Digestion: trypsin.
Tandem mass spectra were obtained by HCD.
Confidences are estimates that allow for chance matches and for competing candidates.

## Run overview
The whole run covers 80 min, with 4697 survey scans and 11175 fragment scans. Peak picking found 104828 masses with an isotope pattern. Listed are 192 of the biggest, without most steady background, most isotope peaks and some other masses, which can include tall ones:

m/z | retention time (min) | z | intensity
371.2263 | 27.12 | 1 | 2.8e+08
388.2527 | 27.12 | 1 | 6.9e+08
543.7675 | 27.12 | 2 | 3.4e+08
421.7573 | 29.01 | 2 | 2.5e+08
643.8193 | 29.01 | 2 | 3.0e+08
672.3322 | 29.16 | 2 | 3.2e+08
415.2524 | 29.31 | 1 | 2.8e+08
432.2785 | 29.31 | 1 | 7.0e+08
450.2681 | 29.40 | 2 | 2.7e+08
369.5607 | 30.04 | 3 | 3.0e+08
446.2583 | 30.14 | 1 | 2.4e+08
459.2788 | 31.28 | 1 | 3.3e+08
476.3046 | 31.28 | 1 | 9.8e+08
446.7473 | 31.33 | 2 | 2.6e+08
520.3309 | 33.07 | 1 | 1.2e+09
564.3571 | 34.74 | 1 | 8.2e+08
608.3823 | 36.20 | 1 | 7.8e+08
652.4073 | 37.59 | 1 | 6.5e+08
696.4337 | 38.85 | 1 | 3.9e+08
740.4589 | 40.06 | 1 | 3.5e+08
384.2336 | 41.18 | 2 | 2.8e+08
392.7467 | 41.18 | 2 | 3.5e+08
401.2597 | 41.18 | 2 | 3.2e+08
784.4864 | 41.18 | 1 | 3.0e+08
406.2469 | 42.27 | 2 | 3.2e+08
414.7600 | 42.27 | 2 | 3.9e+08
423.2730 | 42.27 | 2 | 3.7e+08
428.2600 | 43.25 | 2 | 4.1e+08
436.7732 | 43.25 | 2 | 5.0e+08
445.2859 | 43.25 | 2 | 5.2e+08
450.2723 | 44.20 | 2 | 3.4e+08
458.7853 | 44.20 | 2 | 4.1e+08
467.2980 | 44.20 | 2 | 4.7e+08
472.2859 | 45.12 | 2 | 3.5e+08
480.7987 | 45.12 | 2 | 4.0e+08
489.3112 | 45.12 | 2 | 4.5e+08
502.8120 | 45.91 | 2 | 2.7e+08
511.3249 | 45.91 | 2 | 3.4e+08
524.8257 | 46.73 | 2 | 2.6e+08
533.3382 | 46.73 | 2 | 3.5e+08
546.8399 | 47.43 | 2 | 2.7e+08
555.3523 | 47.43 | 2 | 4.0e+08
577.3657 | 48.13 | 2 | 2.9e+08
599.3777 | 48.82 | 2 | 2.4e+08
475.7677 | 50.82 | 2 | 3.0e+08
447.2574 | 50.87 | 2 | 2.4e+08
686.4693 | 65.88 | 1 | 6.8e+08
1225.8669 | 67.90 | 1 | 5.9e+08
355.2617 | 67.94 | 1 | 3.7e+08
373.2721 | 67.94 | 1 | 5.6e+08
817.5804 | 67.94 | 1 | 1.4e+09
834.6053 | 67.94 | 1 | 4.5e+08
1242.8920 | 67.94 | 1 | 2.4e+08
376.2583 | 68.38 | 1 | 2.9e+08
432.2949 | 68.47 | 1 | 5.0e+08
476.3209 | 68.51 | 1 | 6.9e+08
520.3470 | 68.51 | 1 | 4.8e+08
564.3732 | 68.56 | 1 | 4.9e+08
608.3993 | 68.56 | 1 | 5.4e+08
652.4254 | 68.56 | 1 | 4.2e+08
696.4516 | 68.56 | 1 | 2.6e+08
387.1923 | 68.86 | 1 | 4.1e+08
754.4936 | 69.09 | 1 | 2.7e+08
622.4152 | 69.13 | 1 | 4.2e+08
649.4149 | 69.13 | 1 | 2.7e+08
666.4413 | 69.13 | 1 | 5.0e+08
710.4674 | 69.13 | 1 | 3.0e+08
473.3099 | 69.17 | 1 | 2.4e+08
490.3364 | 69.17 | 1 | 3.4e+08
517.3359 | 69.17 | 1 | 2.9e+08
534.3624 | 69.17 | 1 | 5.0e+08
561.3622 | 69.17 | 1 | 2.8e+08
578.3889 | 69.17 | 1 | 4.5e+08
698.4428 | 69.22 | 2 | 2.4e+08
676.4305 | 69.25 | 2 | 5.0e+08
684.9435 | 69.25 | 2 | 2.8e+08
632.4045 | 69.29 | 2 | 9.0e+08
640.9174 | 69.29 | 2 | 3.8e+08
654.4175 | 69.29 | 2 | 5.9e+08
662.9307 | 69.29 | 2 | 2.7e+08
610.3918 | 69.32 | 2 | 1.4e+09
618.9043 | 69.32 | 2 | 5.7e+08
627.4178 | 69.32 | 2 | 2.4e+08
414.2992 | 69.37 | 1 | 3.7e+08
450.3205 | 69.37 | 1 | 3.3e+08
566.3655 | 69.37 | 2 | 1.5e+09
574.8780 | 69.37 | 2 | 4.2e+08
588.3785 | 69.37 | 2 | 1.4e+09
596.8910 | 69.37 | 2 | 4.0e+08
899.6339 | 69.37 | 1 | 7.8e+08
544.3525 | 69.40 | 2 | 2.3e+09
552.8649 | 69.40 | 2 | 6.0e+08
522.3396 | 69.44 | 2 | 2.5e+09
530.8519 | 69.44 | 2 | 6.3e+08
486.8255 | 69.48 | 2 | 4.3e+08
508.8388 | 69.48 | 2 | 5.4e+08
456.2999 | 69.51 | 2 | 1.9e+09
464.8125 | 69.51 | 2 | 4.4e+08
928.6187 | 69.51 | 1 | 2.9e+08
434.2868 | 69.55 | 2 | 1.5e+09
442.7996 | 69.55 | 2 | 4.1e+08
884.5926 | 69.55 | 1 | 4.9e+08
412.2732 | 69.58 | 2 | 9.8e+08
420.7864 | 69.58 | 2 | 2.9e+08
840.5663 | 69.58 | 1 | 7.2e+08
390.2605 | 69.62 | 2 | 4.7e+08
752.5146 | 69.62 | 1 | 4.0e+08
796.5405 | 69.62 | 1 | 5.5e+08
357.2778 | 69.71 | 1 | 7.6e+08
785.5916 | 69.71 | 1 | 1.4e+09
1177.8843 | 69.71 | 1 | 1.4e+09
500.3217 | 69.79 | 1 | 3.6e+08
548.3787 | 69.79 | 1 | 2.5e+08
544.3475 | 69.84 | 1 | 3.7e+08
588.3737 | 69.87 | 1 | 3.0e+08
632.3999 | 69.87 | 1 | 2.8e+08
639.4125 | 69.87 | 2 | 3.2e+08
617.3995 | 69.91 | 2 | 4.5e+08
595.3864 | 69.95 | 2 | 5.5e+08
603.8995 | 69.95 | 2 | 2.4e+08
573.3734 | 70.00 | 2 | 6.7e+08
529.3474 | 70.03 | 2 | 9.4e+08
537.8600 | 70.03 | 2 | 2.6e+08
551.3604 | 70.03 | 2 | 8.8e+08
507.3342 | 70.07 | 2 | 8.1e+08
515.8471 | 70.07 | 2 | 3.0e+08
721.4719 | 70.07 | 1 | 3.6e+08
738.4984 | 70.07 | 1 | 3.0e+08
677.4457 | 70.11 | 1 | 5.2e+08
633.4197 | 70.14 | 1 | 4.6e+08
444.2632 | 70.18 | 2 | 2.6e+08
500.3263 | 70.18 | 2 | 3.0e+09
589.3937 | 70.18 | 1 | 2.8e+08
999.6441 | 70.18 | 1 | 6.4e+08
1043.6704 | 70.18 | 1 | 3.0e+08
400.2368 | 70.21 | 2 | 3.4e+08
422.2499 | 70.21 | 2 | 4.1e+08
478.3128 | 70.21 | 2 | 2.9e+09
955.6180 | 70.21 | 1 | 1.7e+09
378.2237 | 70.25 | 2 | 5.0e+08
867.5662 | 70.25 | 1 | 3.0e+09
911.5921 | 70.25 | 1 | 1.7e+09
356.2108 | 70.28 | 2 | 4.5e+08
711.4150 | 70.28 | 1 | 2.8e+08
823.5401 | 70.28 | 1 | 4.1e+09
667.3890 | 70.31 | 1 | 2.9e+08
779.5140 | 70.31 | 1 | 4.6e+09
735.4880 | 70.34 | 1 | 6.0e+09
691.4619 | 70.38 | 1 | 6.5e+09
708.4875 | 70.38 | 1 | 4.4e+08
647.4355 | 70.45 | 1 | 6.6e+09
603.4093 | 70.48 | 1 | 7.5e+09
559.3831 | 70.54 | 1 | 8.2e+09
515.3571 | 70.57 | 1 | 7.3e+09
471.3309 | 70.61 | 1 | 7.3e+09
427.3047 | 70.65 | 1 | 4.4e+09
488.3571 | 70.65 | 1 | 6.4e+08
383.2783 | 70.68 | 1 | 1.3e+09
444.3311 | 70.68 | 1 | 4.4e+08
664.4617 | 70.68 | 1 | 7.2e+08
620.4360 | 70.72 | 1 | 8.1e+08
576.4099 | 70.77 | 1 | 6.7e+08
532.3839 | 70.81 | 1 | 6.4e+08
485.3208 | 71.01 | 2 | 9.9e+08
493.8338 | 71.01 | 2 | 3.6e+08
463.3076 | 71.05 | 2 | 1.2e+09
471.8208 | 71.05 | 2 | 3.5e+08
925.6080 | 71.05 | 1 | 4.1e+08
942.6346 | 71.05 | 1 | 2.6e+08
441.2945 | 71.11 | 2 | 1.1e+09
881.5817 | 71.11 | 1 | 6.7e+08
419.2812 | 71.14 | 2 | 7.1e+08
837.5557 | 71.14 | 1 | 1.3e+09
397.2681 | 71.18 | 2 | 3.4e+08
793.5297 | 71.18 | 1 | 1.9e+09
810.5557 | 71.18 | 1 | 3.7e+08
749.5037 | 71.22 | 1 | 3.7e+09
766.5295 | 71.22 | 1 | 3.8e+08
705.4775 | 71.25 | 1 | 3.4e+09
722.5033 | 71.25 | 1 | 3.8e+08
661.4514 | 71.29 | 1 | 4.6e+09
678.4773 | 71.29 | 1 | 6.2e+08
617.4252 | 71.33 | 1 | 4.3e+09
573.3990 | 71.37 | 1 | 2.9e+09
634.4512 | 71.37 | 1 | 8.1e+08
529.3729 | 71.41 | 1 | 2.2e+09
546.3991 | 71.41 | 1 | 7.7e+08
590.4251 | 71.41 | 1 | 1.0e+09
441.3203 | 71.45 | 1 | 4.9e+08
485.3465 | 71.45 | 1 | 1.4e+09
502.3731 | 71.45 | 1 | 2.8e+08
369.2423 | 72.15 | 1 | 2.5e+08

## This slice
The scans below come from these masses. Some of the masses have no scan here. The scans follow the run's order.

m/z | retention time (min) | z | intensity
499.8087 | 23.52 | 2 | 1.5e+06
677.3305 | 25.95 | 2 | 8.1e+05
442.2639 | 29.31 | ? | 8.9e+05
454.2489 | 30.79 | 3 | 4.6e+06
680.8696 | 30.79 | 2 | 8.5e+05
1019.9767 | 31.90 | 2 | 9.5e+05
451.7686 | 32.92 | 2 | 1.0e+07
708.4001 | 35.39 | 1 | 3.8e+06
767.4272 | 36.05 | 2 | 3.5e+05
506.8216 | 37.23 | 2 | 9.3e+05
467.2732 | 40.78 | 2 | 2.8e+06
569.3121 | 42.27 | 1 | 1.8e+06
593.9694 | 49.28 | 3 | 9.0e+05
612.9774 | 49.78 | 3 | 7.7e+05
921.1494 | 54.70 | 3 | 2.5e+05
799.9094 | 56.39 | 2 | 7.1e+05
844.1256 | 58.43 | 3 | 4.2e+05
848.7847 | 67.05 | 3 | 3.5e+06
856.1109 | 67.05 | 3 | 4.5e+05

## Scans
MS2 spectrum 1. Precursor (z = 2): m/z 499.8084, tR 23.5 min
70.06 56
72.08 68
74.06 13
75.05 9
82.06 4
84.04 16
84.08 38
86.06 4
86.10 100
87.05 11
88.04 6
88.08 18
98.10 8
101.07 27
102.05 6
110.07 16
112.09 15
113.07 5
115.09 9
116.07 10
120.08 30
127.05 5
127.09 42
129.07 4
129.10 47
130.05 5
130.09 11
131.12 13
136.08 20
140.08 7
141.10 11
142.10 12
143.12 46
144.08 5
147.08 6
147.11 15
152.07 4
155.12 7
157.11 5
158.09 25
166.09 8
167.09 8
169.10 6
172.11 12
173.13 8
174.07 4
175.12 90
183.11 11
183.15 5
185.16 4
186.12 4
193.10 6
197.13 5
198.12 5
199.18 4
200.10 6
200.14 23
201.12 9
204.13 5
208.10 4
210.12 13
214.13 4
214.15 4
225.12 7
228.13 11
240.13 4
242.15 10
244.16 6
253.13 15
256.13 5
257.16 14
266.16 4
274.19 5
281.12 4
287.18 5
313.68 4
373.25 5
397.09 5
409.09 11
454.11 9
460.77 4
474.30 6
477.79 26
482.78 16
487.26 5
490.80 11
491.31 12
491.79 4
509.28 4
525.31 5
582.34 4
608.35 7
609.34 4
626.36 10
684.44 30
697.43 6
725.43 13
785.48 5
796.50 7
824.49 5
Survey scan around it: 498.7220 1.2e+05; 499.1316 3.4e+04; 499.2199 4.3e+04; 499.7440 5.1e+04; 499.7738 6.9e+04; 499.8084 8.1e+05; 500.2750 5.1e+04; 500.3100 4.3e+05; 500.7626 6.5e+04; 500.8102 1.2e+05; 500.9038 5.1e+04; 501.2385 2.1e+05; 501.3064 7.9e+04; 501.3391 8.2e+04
Candidate peptides:
1. (+57.02)-RTPITVVR, probability 75%
Annotated peaks: 70.06 is immonium P | 72.08 is immonium V | 74.06 is immonium T | 86.10 is immonium L/I | 112.09 is immonium R-NH3 | 157.11 is y1-H2O | 158.09 is y1-NH3 | 175.12 is y1 | 214.13 is b1 | 257.16 is y2-NH3 | 274.19 is y2 | 287.18 is a2 | 313.68 is b5++ | 373.25 is y3 | 474.30 is y4 | 490.80 is precursor-H2O++ | 491.31 is precursor-H2O++ isotope | 525.31 is b4 | 608.35 is b5-H2O | 626.36 is b5 | 684.44 is y6 | 697.43 is a6 | 725.43 is b6 | 785.48 is y7 | 796.50 is a7 | 824.49 is b7

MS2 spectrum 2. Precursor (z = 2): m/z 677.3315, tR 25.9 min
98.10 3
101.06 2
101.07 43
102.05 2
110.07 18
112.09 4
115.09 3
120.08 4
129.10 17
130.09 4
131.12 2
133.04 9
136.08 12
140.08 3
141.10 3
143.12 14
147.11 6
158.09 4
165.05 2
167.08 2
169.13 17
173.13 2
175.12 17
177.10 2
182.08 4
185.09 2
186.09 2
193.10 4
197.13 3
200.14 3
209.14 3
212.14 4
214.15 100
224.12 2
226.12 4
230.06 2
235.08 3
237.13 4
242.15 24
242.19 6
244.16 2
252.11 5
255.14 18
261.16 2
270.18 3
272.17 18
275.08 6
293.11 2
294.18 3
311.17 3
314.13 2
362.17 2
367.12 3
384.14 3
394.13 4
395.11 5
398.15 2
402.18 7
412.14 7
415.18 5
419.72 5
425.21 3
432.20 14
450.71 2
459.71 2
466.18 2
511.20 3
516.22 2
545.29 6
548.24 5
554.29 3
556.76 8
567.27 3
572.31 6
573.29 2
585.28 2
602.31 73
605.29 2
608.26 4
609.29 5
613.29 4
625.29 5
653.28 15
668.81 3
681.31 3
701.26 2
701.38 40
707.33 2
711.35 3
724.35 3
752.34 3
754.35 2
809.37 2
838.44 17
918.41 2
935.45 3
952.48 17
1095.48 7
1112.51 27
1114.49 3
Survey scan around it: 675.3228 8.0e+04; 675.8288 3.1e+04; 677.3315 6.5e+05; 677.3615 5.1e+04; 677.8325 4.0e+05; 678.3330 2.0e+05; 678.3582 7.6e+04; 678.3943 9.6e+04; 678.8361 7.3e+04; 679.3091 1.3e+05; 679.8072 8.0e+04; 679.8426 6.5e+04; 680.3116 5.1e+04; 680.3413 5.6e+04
Candidate peptides:
1. (+57.02)-AIC(+57.02)NHVGLC(+57.02)PR, probability 75%
Annotated peaks: 101.07 is a1 | 110.07 is immonium H | 112.09 is immonium R-NH3 | 133.04 is immonium C(cam) | 158.09 is y1-NH3 | 175.12 is y1 | 209.14 is HV-CO internal | 214.15 is a2 | 224.12 is NH-CO internal | 237.13 is HV internal | 242.15 is b2 | 252.11 is NH internal | 255.14 is y2-NH3 | 270.18 is VGL internal | 272.17 is y2 | 275.08 is C(+57.02)N internal | 402.18 is b3 | 412.14 is C(+57.02)NH internal | 415.18 is y3-NH3 | 419.72 is y7++ | 432.20 is y3 | 516.22 is b4 | 545.29 is y4 | 548.24 is y9-NH3++ | 556.76 is y9++ | 585.28 is y5-NH3 | 602.31 is y5 | 625.29 is a5 | 653.28 is b5 | 668.81 is precursor-NH3++ | 701.38 is y6 | 809.37 is b7 | 838.44 is y7 | 935.45 is y8-NH3 | 952.48 is y8 | 1095.48 is y9-NH3 | 1112.51 is y9

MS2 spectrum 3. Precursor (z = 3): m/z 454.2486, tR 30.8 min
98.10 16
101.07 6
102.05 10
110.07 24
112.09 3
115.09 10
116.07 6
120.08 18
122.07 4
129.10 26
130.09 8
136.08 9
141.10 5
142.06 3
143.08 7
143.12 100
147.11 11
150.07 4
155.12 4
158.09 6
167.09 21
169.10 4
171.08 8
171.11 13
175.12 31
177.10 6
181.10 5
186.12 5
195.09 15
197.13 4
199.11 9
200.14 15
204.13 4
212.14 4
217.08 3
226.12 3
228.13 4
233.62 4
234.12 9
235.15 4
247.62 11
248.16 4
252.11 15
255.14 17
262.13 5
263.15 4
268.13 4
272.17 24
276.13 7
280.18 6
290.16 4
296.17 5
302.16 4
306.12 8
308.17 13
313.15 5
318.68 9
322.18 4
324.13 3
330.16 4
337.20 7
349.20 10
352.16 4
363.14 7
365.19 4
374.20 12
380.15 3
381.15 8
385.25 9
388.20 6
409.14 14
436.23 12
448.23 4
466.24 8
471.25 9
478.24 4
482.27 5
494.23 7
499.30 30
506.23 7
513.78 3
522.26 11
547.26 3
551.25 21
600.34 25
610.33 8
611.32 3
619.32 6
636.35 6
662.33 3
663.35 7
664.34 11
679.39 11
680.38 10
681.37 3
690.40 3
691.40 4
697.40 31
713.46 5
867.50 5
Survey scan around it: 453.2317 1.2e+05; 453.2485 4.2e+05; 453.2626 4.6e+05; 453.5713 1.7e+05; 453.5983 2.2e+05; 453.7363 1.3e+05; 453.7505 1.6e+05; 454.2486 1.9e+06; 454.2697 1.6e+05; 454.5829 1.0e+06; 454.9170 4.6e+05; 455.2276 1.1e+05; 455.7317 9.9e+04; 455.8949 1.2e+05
Candidate peptides:
1. (+57.02)-LEGHGLPTNLPR, probability 85%
Annotated peaks: 102.05 is immonium E | 110.07 is immonium H | 112.09 is immonium R-NH3 | 143.12 is a1 | 158.09 is y1-NH3 | 167.09 is GH-CO internal | 171.11 is b1 | 175.12 is y1 | 181.10 is PT-H2O internal | 195.09 is GH internal | 199.11 is PT internal | 200.14 is NL-CO internal | 228.13 is NL internal | 247.62 is b4++ | 252.11 is GHG internal | 255.14 is y2-NH3 | 272.17 is y2 | 276.13 is b5++ | 306.12 is EGH-H2O internal | 308.17 is HGL internal | 313.15 is PTN internal | 324.13 is EGH internal | 349.20 is y6++ | 381.15 is EGHG internal | 385.25 is y3 | 466.24 is a4 | 482.27 is y4-NH3 | 494.23 is b4 | 499.30 is y4 | 551.25 is b5 | 600.34 is y5 | 636.35 is a6 | 664.34 is b6 | 679.39 is y6-H2O | 680.38 is y6-NH3 | 697.40 is y6 | 867.50 is y8

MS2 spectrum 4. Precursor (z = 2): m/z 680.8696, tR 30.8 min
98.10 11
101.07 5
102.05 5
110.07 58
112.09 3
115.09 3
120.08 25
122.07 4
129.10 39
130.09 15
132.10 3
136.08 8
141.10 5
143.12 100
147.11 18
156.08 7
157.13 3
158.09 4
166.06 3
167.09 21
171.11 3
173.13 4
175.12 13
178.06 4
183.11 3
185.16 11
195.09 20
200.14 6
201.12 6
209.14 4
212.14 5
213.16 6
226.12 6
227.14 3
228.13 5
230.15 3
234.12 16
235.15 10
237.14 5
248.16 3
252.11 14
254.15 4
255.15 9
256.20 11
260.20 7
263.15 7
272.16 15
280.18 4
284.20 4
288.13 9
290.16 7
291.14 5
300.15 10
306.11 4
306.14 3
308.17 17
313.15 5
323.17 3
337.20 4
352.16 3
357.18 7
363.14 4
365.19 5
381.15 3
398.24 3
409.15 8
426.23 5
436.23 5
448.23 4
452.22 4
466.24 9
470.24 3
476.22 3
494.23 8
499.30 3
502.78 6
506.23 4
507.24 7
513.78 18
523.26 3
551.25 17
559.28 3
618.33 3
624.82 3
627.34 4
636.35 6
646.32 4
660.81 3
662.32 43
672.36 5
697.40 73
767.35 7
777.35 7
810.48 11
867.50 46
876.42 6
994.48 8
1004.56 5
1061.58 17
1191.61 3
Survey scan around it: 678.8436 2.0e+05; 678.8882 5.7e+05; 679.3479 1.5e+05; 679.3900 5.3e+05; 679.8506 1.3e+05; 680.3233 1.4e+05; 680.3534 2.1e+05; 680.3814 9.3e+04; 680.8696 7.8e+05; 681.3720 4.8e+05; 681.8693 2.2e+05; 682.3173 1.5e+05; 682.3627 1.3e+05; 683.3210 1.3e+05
The same neutral mass as scan 3, in a different charge state and at about the same time. Recurring here: that scan's b1, b4, b5, y1, y4, y6 and y8.
Candidate peptides:
1. (+57.02)-LEGHGLPTNLPR, probability 85%
Annotated peaks: 102.05 is immonium E | 110.07 is immonium H | 112.09 is immonium R-NH3 | 143.12 is a1 | 158.09 is y1-NH3 | 167.09 is GH-CO internal | 171.11 is b1 | 175.12 is y1 | 195.09 is GH internal | 200.14 is NL-CO internal | 228.13 is NL internal | 252.11 is GHG internal | 255.15 is y2-NH3 | 300.15 is b2 | 308.17 is HGL internal | 313.15 is PTN internal | 357.18 is b3 | 365.19 is GHGL internal | 381.15 is EGHG internal | 466.24 is a4 | 476.22 is b4-H2O | 494.23 is b4 | 499.30 is y4 | 502.78 is y9++ | 523.26 is a5 | 551.25 is b5 | 646.32 is b6-H2O | 697.40 is y6 | 810.48 is y7 | 867.50 is y8 | 1004.56 is y9 | 1061.58 is y10

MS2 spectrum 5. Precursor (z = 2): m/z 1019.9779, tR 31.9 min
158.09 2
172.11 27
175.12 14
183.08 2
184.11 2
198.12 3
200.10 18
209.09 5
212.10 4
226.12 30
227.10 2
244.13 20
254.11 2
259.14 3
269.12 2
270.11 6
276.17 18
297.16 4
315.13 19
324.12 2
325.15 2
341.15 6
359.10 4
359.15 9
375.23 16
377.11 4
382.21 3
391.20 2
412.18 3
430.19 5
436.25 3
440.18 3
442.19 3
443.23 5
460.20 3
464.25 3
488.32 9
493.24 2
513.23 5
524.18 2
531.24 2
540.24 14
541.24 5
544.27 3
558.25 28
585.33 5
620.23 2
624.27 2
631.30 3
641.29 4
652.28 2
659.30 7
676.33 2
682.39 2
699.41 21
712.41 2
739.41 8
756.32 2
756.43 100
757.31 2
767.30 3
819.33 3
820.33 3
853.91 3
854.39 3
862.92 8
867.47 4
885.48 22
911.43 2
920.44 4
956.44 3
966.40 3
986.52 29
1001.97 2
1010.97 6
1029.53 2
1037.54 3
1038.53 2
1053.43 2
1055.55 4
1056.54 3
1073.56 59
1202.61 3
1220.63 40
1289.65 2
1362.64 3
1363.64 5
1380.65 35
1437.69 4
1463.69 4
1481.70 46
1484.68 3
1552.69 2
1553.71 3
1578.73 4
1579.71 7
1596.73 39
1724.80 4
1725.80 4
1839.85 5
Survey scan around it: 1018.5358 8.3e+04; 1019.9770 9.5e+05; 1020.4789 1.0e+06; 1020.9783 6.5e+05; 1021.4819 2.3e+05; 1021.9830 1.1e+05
Candidate peptides:
1. (+57.02)-AADKDTC(+57.02)FSTEGPNLVTR, probability 75%
Annotated peaks: 158.09 is y1-NH3 | 172.11 is a2 | 175.12 is y1 | 184.11 is PN-CO internal | 200.10 is b2 | 212.10 is PN internal | 244.13 is DK internal | 259.14 is y2-NH3 | 269.12 is GPN internal | 276.17 is y2 | 315.13 is b3 | 359.10 is DTC(+57.02)-H2O internal | 359.15 is DKD internal | 375.23 is y3 | 377.11 is DTC(+57.02) internal | 382.21 is GPNL internal | 430.19 is ADKD internal | 460.20 is DKDT internal | 488.32 is y4 | 540.24 is b5-H2O | 558.25 is b5 | 585.33 is y5-NH3 | 631.30 is a6 | 641.29 is b6-H2O | 659.30 is b6 | 682.39 is y6-NH3 | 699.41 is y6 | 739.41 is y7-NH3 | 756.43 is y7 | 819.33 is b7 | 820.33 is b7 isotope | 853.91 is y15-H2O++ | 862.92 is y15++ | 867.47 is y8-H2O | 885.48 is y8 | 920.44 is y16++ | 966.40 is b8 | 986.52 is y9 | 1010.97 is precursor-H2O++ | 1053.43 is b9 | 1055.55 is y10-H2O | 1056.54 is y10-NH3 | 1073.56 is y10 | 1202.61 is y11-H2O | 1220.63 is y11 | 1362.64 is y12-H2O | 1363.64 is y12-NH3 | 1380.65 is y12 | 1463.69 is y13-H2O | 1481.70 is y13 | 1578.73 is y14-H2O | 1579.71 is y14-NH3 | 1596.73 is y14 | 1839.85 is y16

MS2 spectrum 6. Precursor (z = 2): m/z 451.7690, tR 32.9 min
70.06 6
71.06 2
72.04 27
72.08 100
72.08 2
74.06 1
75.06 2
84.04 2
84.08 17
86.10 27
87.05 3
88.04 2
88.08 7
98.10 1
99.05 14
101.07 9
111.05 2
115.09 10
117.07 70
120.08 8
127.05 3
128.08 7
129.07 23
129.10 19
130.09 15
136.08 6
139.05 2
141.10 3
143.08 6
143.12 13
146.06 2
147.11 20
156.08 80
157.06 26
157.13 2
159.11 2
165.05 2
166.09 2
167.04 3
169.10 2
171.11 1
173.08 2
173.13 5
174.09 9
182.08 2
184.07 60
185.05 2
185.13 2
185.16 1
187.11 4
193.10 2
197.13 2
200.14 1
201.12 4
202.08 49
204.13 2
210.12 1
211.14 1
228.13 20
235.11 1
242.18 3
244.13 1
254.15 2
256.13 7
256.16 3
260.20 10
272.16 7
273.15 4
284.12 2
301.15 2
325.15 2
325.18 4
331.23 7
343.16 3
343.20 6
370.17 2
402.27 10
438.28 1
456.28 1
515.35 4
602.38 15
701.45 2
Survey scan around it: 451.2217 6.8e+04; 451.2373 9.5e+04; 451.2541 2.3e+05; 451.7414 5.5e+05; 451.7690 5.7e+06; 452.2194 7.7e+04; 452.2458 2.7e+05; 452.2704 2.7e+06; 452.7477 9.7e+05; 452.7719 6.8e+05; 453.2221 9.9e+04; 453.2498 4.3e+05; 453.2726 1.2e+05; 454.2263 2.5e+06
Candidate peptides:
1. (+57.02)-SGVSLAALK, probability 70%
Annotated peaks: 72.08 is immonium V | 84.08 is immonium K-NH3 | 86.10 is immonium L/I | 115.09 is AA-CO internal | 117.07 is a1 | 129.10 is y1-H2O | 130.09 is y1-NH3 | 143.08 is AA internal | 147.11 is y1 | 157.13 is LA-CO internal | 159.11 is VS-CO internal | 169.10 is VS-H2O internal | 173.13 is SL-CO internal | 174.09 is a2 | 184.07 is b2-H2O | 185.13 is LA internal | 187.11 is VS internal | 201.12 is SL internal | 202.08 is b2 | 242.18 is y2-H2O | 244.13 is GVS internal | 254.15 is SLA-H2O internal | 256.16 is LAA internal | 260.20 is y2 | 272.16 is SLA internal | 273.15 is a3 | 301.15 is b3 | 331.23 is y3 | 343.20 is SLAA internal | 370.17 is b4-H2O | 402.27 is y4 | 515.35 is y5 | 602.38 is y6 | 701.45 is y7

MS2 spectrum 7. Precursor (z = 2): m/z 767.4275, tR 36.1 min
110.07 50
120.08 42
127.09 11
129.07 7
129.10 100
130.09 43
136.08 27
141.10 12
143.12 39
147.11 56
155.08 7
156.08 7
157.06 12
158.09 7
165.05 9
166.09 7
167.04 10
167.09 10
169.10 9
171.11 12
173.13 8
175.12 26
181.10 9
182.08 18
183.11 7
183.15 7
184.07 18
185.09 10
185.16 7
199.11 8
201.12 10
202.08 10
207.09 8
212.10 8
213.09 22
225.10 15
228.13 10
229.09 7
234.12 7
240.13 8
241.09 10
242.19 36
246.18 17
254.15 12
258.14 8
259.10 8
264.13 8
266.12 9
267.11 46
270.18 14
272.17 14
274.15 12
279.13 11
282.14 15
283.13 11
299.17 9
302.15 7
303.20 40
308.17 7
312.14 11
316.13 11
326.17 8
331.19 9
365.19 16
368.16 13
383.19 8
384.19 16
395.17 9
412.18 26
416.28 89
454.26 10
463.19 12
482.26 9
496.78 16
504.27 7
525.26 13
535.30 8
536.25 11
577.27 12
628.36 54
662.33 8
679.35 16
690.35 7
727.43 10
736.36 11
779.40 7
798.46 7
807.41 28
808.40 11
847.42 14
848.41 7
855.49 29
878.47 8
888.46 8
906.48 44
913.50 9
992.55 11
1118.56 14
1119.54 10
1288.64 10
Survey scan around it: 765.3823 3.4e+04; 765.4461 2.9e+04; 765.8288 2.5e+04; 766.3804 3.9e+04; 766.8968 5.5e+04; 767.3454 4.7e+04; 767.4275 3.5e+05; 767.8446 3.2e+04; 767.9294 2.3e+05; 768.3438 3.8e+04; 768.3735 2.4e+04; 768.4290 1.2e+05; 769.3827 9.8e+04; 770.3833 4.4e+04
Candidate peptides:
1. (+57.02)-GSGLGLHGAVPDIGVK, probability 30%
Annotated peaks: 110.07 is immonium H | 129.10 is y1-H2O | 130.09 is y1-NH3 | 147.11 is y1 | 184.07 is b2-H2O | 202.08 is b2 | 228.13 is GLG internal | 240.13 is SGL-H2O internal | 241.09 is b3-H2O | 246.18 is y2 | 258.14 is SGL internal | 259.10 is b3 | 266.12 is HGA internal | 270.18 is IGV internal | 303.20 is y3 | 308.17 is GLH internal | 326.17 is PDI internal | 365.19 is GLHG internal | 383.19 is AVPD internal | 416.28 is y4 | 482.26 is PDIGV internal | 496.78 is y10++ | 628.36 is y6 | 679.35 is b7 | 727.43 is y7 | 798.46 is y8 | 807.41 is b9 | 855.49 is y9 | 888.46 is b10-H2O | 906.48 is b10 | 992.55 is y10 | 1118.56 is b12

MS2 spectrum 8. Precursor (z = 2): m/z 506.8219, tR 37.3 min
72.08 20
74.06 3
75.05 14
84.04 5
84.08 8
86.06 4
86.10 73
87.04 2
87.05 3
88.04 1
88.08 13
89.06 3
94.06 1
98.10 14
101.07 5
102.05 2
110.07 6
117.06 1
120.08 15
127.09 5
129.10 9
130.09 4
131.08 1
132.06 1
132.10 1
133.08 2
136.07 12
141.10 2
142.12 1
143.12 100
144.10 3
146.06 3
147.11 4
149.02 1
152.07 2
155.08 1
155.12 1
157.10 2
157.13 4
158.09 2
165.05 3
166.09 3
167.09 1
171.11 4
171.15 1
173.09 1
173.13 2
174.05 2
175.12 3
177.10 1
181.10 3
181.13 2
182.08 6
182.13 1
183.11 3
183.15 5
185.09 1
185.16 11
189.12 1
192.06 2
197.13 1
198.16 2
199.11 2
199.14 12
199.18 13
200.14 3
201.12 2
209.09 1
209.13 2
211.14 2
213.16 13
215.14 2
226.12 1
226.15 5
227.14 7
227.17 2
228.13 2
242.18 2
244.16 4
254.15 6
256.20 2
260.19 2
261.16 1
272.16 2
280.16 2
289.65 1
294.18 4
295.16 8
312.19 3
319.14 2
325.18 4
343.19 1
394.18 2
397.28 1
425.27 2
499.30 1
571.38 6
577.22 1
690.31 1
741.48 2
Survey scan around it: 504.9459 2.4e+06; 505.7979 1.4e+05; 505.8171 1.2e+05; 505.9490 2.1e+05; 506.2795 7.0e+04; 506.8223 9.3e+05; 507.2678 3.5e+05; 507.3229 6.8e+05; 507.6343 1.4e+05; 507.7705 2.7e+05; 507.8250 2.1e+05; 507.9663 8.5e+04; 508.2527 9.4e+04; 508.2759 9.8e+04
Candidate peptides:
1. (+57.02)-ITAVPTLLK, probability 30%
2. (+57.02)-LTAVPTLLK, probability 30%
Annotated peaks (best match): 72.08 is immonium V | 74.06 is immonium T | 84.08 is immonium K-NH3 | 86.10 is immonium L/I | 129.10 is y1-H2O | 130.09 is y1-NH3 | 143.12 is a1 | 147.11 is y1 | 155.08 is TA-H2O internal | 171.11 is b1 | 173.09 is TA internal | 181.10 is PT-H2O internal | 197.13 is VP internal | 199.11 is PT internal | 199.18 is LL-CO internal | 215.14 is TL internal | 227.17 is LL internal | 242.18 is y2-H2O | 244.16 is a2 | 254.15 is b2-H2O | 260.19 is y2 | 272.16 is b2 | 294.18 is PTL-H2O internal | 312.19 is PTL internal | 325.18 is b3-H2O | 343.19 is b3 | 425.27 is PTLL internal | 571.38 is y5 | 741.48 is y7

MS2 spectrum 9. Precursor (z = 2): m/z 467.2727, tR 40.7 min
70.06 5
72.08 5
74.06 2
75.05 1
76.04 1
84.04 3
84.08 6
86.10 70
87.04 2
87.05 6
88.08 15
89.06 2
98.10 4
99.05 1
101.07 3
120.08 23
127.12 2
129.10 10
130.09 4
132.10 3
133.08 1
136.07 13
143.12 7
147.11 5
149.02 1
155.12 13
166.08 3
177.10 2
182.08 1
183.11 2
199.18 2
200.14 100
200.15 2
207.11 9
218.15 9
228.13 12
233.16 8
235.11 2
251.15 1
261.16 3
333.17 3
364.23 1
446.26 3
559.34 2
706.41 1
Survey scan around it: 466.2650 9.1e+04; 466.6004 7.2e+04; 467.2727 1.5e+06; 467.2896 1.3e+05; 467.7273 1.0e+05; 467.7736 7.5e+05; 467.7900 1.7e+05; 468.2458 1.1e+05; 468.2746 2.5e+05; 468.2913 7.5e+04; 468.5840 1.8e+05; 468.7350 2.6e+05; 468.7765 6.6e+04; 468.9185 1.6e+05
Candidate peptides:
1. INFDALLK, probability 35%
2. LNFLE(+57.02)IK, probability 20%
Annotated peaks (best match): 84.08 is immonium K-NH3 | 86.10 is immonium L/I | 87.05 is immonium N | 120.08 is immonium F | 129.10 is y1-H2O | 130.09 is y1-NH3 | 147.11 is y1 | 200.14 is a2 | 228.13 is b2 | 559.34 is y5 | 706.41 is y6

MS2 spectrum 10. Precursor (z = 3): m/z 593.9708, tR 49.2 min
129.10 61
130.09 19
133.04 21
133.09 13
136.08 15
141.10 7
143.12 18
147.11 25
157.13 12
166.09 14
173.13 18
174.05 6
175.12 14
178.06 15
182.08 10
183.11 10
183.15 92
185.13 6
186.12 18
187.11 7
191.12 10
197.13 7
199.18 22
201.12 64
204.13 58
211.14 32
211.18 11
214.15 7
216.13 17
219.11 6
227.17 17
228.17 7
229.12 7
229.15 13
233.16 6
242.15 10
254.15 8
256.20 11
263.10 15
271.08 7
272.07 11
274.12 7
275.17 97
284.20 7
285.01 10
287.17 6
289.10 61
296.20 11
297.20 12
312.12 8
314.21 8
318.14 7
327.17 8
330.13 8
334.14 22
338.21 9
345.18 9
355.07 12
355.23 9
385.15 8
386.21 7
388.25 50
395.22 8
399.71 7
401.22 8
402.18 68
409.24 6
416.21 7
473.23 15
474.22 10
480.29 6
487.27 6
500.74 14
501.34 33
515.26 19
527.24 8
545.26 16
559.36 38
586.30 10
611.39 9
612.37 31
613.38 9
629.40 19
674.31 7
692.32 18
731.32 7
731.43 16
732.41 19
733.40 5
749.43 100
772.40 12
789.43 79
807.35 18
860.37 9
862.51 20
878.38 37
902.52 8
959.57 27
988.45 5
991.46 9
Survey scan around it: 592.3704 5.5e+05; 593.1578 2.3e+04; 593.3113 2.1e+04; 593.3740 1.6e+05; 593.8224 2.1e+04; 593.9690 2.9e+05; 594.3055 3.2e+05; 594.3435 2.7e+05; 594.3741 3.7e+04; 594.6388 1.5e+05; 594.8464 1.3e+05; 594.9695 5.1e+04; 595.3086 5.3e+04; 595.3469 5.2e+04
Candidate peptides:
1. SKEEAFDAIC(+57.02)QLIAGK, probability 99%
Annotated peaks: 129.10 is y1-H2O | 130.09 is y1-NH3 | 133.04 is immonium C(cam) | 147.11 is y1 | 186.12 is y2-H2O | 187.11 is y2-NH3 | 204.13 is y2 | 216.13 is b2 | 242.15 is IAG internal | 275.17 is y3 | 312.12 is EEA-H2O internal | 327.17 is b3-H2O | 330.13 is EEA internal | 334.14 is AFD internal | 345.18 is b3 | 355.23 is QLI internal | 388.25 is y4 | 395.22 is y7++ | 402.18 is IC(+57.02)Q internal | 474.22 is b4 | 501.34 is y5 | 515.26 is IC(+57.02)QL internal | 527.24 is b5-H2O | 545.26 is b5 | 612.37 is y6-NH3 | 629.40 is y6 | 674.31 is b6-H2O | 692.32 is b6 | 772.40 is y7-NH3 | 789.43 is y7 | 807.35 is b7 | 860.37 is b8-H2O | 878.38 is b8 | 902.52 is y8 | 991.46 is b9

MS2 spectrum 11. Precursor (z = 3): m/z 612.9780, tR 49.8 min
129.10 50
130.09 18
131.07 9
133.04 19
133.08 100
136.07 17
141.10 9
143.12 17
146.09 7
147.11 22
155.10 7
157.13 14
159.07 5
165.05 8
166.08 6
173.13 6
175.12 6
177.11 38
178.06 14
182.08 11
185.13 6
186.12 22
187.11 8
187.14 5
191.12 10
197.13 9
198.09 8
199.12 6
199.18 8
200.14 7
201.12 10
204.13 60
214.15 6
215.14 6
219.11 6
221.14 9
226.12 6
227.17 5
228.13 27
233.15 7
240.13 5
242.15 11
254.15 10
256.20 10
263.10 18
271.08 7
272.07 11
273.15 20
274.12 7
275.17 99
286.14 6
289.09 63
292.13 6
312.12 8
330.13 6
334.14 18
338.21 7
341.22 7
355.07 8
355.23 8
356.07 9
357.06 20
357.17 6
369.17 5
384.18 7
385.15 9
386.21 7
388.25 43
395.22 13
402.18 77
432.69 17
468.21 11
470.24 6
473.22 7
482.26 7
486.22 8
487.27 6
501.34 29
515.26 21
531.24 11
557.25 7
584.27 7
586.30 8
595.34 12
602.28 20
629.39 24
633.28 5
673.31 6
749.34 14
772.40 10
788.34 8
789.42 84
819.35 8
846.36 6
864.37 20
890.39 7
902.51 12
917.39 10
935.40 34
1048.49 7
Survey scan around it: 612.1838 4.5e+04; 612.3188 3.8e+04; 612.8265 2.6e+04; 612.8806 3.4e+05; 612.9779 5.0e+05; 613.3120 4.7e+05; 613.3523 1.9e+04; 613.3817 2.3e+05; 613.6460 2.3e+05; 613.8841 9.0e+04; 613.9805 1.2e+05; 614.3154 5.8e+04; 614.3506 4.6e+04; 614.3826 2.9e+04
Candidate peptides:
1. (+57.02)-SKEEAFDAIC(+57.02)QLIAGK, probability 40%
2. SK(+57.02)EEAFDAIC(+57.02)QLIAGK, probability 20%
Annotated peaks (best match): 129.10 is y1-H2O | 130.09 is y1-NH3 | 133.04 is immonium C(cam) | 147.11 is y1 | 186.12 is y2-H2O | 187.11 is y2-NH3 | 204.13 is y2 | 242.15 is IAG internal | 273.15 is b2 | 275.17 is y3 | 312.12 is EEA-H2O internal | 330.13 is EEA internal | 334.14 is AFD internal | 355.23 is QLI internal | 388.25 is y4 | 395.22 is y7++ | 402.18 is IC(+57.02)Q internal | 432.69 is b7++ | 468.21 is b8++ | 501.34 is y5 | 515.26 is IC(+57.02)QL internal | 531.24 is b4 | 584.27 is b5-H2O | 602.28 is b5 | 629.39 is y6 | 749.34 is b6 | 772.40 is y7-NH3 | 789.42 is y7 | 846.36 is b7-H2O | 864.37 is b7 | 902.51 is y8 | 917.39 is b8-H2O | 935.40 is b8 | 1048.49 is b9

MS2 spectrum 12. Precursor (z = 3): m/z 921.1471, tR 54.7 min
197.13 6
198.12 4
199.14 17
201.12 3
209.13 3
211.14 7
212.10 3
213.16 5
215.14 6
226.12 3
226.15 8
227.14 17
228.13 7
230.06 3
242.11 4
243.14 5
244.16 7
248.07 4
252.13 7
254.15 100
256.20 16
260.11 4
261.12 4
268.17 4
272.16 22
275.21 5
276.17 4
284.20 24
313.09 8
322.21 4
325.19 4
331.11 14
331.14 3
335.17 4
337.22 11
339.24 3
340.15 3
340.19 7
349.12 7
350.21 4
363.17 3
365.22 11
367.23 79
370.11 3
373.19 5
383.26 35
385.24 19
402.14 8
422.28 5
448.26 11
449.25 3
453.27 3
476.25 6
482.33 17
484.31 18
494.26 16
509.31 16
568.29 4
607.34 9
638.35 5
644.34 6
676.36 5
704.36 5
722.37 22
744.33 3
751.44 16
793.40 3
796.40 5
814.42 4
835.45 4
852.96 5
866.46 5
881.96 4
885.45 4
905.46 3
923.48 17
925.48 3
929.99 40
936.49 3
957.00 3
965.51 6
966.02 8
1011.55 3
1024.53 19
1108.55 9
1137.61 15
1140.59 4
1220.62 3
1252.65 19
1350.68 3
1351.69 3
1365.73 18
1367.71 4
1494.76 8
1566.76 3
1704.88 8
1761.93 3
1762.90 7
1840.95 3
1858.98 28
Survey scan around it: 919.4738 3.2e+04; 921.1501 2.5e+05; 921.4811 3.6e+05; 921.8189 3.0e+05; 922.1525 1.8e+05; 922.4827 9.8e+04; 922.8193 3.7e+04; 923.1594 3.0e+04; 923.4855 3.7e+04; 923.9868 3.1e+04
Candidate peptides:
1. (+57.02)-LTLVC(+57.02)STAPGPLELDLTGDLESFKK, probability 75%
Annotated peaks: 197.13 is TL-H2O internal | 211.14 is PL internal | 213.16 is LV internal | 215.14 is TL internal | 226.12 is APG internal | 230.06 is C(+57.02)S-H2O internal | 244.16 is a2 | 248.07 is C(+57.02)S internal | 252.13 is PGP internal | 254.15 is b2-H2O | 260.11 is VC(+57.02) internal | 268.17 is GPL internal | 272.16 is b2 | 275.21 is y2 | 276.17 is FK internal | 331.11 is C(+57.02)ST-H2O internal | 340.19 is PLE internal | 349.12 is C(+57.02)ST internal | 365.22 is PGPL internal | 367.23 is b3-H2O | 373.19 is LVC(+57.02) internal | 385.24 is b3 | 422.28 is y3 | 453.27 is PLEL internal | 484.31 is b4 | 494.26 is PGPLE internal | 509.31 is y4 | 568.29 is PLELD internal | 607.34 is PGPLEL internal | 638.35 is y5 | 644.34 is b5 | 751.44 is y6 | 814.42 is b7-H2O | 852.96 is y15++ | 866.46 is y7 | 885.45 is b8-H2O | 905.46 is y8-H2O | 923.48 is y8 | 929.99 is y17++ | 957.00 is y18-NH3++ | 965.51 is y18++ | 966.02 is y18++ isotope | 1024.53 is y9 | 1137.61 is y10 | 1252.65 is y11 | 1365.73 is y12 | 1494.76 is y13 | 1704.88 is y15 | 1761.93 is y16 | 1840.95 is y17-H2O | 1858.98 is y17

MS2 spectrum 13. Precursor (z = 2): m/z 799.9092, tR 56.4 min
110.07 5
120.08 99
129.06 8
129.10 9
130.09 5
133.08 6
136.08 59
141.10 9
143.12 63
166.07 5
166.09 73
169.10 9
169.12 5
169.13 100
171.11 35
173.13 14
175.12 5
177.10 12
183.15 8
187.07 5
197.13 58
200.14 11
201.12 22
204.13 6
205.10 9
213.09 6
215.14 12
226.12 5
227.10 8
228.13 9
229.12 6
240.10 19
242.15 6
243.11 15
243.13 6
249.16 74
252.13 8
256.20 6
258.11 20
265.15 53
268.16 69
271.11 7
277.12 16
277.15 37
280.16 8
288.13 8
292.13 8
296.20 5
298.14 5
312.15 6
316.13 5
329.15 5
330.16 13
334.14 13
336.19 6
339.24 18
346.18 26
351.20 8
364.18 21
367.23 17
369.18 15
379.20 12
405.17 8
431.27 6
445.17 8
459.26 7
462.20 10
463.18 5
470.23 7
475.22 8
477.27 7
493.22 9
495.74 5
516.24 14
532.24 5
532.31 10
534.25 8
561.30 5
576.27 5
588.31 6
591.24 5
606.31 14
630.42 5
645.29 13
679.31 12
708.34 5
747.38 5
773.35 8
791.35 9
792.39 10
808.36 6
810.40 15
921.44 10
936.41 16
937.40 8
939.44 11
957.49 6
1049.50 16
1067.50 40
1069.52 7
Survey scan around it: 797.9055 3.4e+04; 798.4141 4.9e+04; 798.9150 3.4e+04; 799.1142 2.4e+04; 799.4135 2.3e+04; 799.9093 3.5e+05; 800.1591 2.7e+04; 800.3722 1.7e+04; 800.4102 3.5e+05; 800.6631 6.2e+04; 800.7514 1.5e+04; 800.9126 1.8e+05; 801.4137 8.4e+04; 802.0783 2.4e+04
Candidate peptides:
1. YISLEGFEQPVAVF, probability 99%
Annotated peaks: 120.08 is immonium F | 136.08 is immonium Y | 166.09 is y1 | 249.16 is a2 | 265.15 is y2 | 268.16 is PVA internal | 277.15 is b2 | 312.15 is SLE-H2O internal | 316.13 is EGF-H2O internal | 330.16 is SLE internal | 334.14 is EGF internal | 336.19 is y3 | 346.18 is b3-H2O | 364.18 is b3 | 367.23 is PVAV internal | 405.17 is FEQ internal | 459.26 is b4-H2O | 462.20 is GFEQ internal | 463.18 is EGFE internal | 477.27 is b4 | 532.31 is y5 | 606.31 is b5 | 792.39 is b7-H2O | 810.40 is b7 | 939.44 is b8 | 1067.50 is b9

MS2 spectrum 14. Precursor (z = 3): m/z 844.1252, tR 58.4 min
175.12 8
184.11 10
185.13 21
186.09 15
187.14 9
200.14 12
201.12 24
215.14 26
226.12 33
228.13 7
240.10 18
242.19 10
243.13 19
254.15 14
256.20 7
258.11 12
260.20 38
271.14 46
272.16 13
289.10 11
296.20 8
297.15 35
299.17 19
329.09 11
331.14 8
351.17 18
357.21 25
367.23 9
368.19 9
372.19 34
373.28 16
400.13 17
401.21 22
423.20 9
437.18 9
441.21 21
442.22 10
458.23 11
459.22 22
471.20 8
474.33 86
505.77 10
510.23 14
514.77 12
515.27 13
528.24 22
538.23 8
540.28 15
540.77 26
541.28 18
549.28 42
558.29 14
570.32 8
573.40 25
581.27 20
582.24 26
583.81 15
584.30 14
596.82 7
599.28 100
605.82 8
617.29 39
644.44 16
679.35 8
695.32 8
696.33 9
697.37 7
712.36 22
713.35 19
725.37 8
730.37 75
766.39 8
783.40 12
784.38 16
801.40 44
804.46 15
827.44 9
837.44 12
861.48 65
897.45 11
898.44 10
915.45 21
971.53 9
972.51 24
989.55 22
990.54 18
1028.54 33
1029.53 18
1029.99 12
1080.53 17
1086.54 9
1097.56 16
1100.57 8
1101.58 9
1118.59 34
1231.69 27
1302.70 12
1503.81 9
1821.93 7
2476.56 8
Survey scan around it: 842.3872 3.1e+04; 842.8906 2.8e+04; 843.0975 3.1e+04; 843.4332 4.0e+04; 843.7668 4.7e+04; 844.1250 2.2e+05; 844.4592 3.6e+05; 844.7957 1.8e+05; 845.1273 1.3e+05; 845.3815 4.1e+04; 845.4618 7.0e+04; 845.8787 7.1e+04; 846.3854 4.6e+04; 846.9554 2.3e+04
Candidate peptides:
1. (+57.02)-VNTSSALANISLALEQGC(+57.02)AVTLLK, probability 70%
Annotated peaks: 185.13 is AL internal | 186.09 is AN internal | 187.14 is y3++ | 200.14 is NI-CO internal | 201.12 is IS internal | 215.14 is TL internal | 228.13 is NI internal | 240.10 is EQ-H2O internal | 242.19 is y2-H2O | 243.13 is LE internal | 254.15 is SAL-H2O internal | 258.11 is EQ internal | 260.20 is y2 | 271.14 is b2 | 272.16 is SAL internal | 289.10 is GC(+57.02)A internal | 299.17 is LAN internal | 331.14 is C(+57.02)AV internal | 372.19 is b3 | 373.28 is y3 | 441.21 is b4-H2O | 459.22 is b4 | 474.33 is y4 | 528.24 is b5-H2O | 573.40 is y5 | 599.28 is b6-H2O | 617.29 is b6 | 644.44 is y6 | 712.36 is b7-H2O | 713.35 is b7-NH3 | 730.37 is b7 | 783.40 is b8-H2O | 784.38 is b8-NH3 | 801.40 is b8 | 804.46 is y7 | 861.48 is y8 | 915.45 is b9 | 971.53 is y9-H2O | 972.51 is y9-NH3 | 989.55 is y9 | 1028.54 is b10 | 1097.56 is b11-H2O | 1100.57 is y10-H2O | 1101.58 is y10-H2O isotope | 1118.59 is y10 | 1302.70 is y12

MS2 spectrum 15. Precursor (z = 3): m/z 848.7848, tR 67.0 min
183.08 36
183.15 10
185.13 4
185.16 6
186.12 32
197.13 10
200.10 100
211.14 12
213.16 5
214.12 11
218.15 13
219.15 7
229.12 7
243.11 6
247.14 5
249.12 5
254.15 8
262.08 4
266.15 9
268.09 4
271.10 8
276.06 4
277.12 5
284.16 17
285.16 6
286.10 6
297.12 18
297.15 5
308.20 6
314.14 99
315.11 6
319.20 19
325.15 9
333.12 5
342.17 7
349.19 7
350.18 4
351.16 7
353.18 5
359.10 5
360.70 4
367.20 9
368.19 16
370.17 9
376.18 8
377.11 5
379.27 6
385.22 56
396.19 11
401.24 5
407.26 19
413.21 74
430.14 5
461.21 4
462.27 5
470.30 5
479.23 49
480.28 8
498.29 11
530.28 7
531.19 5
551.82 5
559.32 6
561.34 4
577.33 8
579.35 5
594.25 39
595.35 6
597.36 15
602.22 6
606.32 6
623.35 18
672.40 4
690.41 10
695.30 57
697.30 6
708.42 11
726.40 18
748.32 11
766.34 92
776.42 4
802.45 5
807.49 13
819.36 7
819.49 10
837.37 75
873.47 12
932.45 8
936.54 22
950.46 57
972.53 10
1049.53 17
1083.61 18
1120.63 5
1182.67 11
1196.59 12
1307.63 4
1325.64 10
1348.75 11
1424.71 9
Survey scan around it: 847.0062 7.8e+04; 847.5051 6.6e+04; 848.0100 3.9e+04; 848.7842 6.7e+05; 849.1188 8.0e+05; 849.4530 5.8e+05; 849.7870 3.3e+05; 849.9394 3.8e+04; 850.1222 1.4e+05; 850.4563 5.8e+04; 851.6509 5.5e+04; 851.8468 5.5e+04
Candidate peptides:
1. AQNVPLPVSTLVEFVIAATDC(+57.02)TAK, probability 99%
Annotated peaks: 183.08 is b2-NH3 | 183.15 is PL-CO internal | 185.13 is IA internal | 185.16 is LV-CO internal | 186.12 is NV-CO internal | 197.13 is VP internal | 200.10 is b2 | 211.14 is PL internal | 213.16 is LV internal | 214.12 is NV internal | 218.15 is y2 | 219.15 is FV-CO internal | 229.12 is VE internal | 243.11 is QN internal | 247.14 is FV internal | 249.12 is EF-CO internal | 262.08 is C(+57.02)T internal | 266.15 is PVS-H2O internal | 276.06 is DC(+57.02) internal | 277.12 is EF internal | 284.16 is PVS internal | 297.12 is b3-NH3 | 308.20 is PLP internal | 314.14 is b3 | 315.11 is C(+57.02)TA-H2O internal | 319.20 is y3 | 333.12 is C(+57.02)TA internal | 359.10 is TDC(+57.02)-H2O internal | 376.18 is VEF internal | 377.11 is TDC(+57.02) internal | 385.22 is a4 | 396.19 is b4-NH3 | 401.24 is VSTL internal | 407.26 is VPLP internal | 413.21 is b4 | 461.21 is y4-H2O | 479.23 is y4 | 498.29 is PVSTL internal | 594.25 is y5 | 597.36 is PVSTLV internal | 606.32 is b6-NH3 | 623.35 is b6 | 695.30 is y6 | 748.32 is y7-H2O | 766.34 is y7 | 819.36 is y8-H2O | 837.37 is y8 | 932.45 is y9-H2O | 950.46 is y9 | 1049.53 is y10 | 1120.63 is b11 | 1196.59 is y11 | 1307.63 is y12-H2O | 1325.64 is y12 | 1348.75 is b13 | 1424.71 is y13

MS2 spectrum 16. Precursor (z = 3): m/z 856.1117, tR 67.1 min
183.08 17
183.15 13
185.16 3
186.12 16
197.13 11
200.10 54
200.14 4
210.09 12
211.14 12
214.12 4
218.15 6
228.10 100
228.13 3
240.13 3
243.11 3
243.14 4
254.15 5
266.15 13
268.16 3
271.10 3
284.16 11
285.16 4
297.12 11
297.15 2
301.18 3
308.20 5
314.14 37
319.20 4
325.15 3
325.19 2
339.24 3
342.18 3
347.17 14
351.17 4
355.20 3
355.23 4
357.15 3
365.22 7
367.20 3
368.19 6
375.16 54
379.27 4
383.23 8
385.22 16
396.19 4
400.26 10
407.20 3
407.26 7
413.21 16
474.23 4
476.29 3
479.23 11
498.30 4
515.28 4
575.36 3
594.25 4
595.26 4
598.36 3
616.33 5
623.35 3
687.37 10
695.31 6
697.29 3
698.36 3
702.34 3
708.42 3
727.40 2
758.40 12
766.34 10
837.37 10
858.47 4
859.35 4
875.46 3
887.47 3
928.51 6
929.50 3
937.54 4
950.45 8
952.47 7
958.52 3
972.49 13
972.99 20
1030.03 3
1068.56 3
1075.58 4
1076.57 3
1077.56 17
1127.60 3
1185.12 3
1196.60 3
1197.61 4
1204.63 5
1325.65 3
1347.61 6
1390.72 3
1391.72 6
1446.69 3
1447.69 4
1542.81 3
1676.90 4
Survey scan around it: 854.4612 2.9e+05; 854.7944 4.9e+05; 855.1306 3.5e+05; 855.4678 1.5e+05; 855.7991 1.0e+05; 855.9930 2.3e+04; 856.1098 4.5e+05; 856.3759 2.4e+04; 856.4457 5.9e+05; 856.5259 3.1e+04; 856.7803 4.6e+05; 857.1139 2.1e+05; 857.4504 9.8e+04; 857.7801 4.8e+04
Compared with scan 15, the neutral mass is about 21.98 Da heavier. The peaks in common include scan 15's y3, y4, y5, y6, y7, y8, y9 and y11. Shifted by that mass: that scan's y12 to 1347.61, y13 to 1446.69.
Candidate peptides:
1. AQNVPLPVSTLVEFVIAATDC(+57.02)TAK and a sodium ion in place of a proton (+21.982 Da), position not fixed by the fragments, probability 90%
Annotated peaks: 183.08 is b2-NH3 | 200.10 is b2 | 200.14 is y2-H2O | 218.15 is y2 | 266.15 is PVS-H2O internal | 284.16 is PVS internal | 297.12 is b3-NH3 | 301.18 is y3-H2O | 308.20 is PLP internal | 314.14 is b3 | 319.20 is y3 | 342.18 is QNV internal | 355.23 is VIAA internal | 375.16 is y7-NH3++ | 385.22 is a4 | 396.19 is b4-NH3 | 407.26 is VPLP internal | 413.21 is b4 | 479.23 is y4 | 594.25 is y5 | 623.35 is b6 | 695.31 is y6 | 766.34 is y7 | 837.37 is y8 | 950.45 is y9 | 972.49 is y18++ | 972.99 is y18++ isotope | 1068.56 is y20-H2O++ | 1077.56 is y20++ | 1196.60 is y11 | 1197.61 is y11 isotope | 1347.61 is y12 | 1446.69 is y13 | 1447.69 is y13 isotope

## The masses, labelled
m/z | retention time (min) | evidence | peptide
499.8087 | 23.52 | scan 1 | (+57.02)-RTPITVVR (uncertain)
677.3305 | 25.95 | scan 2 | (+57.02)-AIC(+57.02)NHVGLC(+57.02)PR (uncertain)
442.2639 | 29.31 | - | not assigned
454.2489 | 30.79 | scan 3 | (+57.02)-LEGHGLPTNLPR
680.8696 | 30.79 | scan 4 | (+57.02)-LEGHGLPTNLPR
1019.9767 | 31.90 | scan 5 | (+57.02)-AADKDTC(+57.02)FSTEGPNLVTR (uncertain)
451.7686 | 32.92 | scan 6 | (+57.02)-SGVSLAALK (uncertain)
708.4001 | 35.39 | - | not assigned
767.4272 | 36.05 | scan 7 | (+57.02)-GSGLGLHGAVPDIGVK (only a guess)
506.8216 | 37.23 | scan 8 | (+57.02)-ITAVPTLLK (only a guess)
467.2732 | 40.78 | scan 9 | INFDALLK (only a guess)
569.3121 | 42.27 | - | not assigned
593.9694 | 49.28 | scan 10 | SKEEAFDAIC(+57.02)QLIAGK
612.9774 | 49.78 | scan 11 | (+57.02)-SKEEAFDAIC(+57.02)QLIAGK (only a guess)
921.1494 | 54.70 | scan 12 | (+57.02)-LTLVC(+57.02)STAPGPLELDLTGDLESFKK (uncertain)
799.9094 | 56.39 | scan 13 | YISLEGFEQPVAVF
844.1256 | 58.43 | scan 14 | (+57.02)-VNTSSALANISLALEQGC(+57.02)AVTLLK (uncertain)
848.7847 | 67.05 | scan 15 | AQNVPLPVSTLVEFVIAATDC(+57.02)TAK
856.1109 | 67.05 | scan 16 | AQNVPLPVSTLVEFVIAATDC(+57.02)TAK, carrying a sodium ion in place of a proton (+21.982 Da) at an undetermined site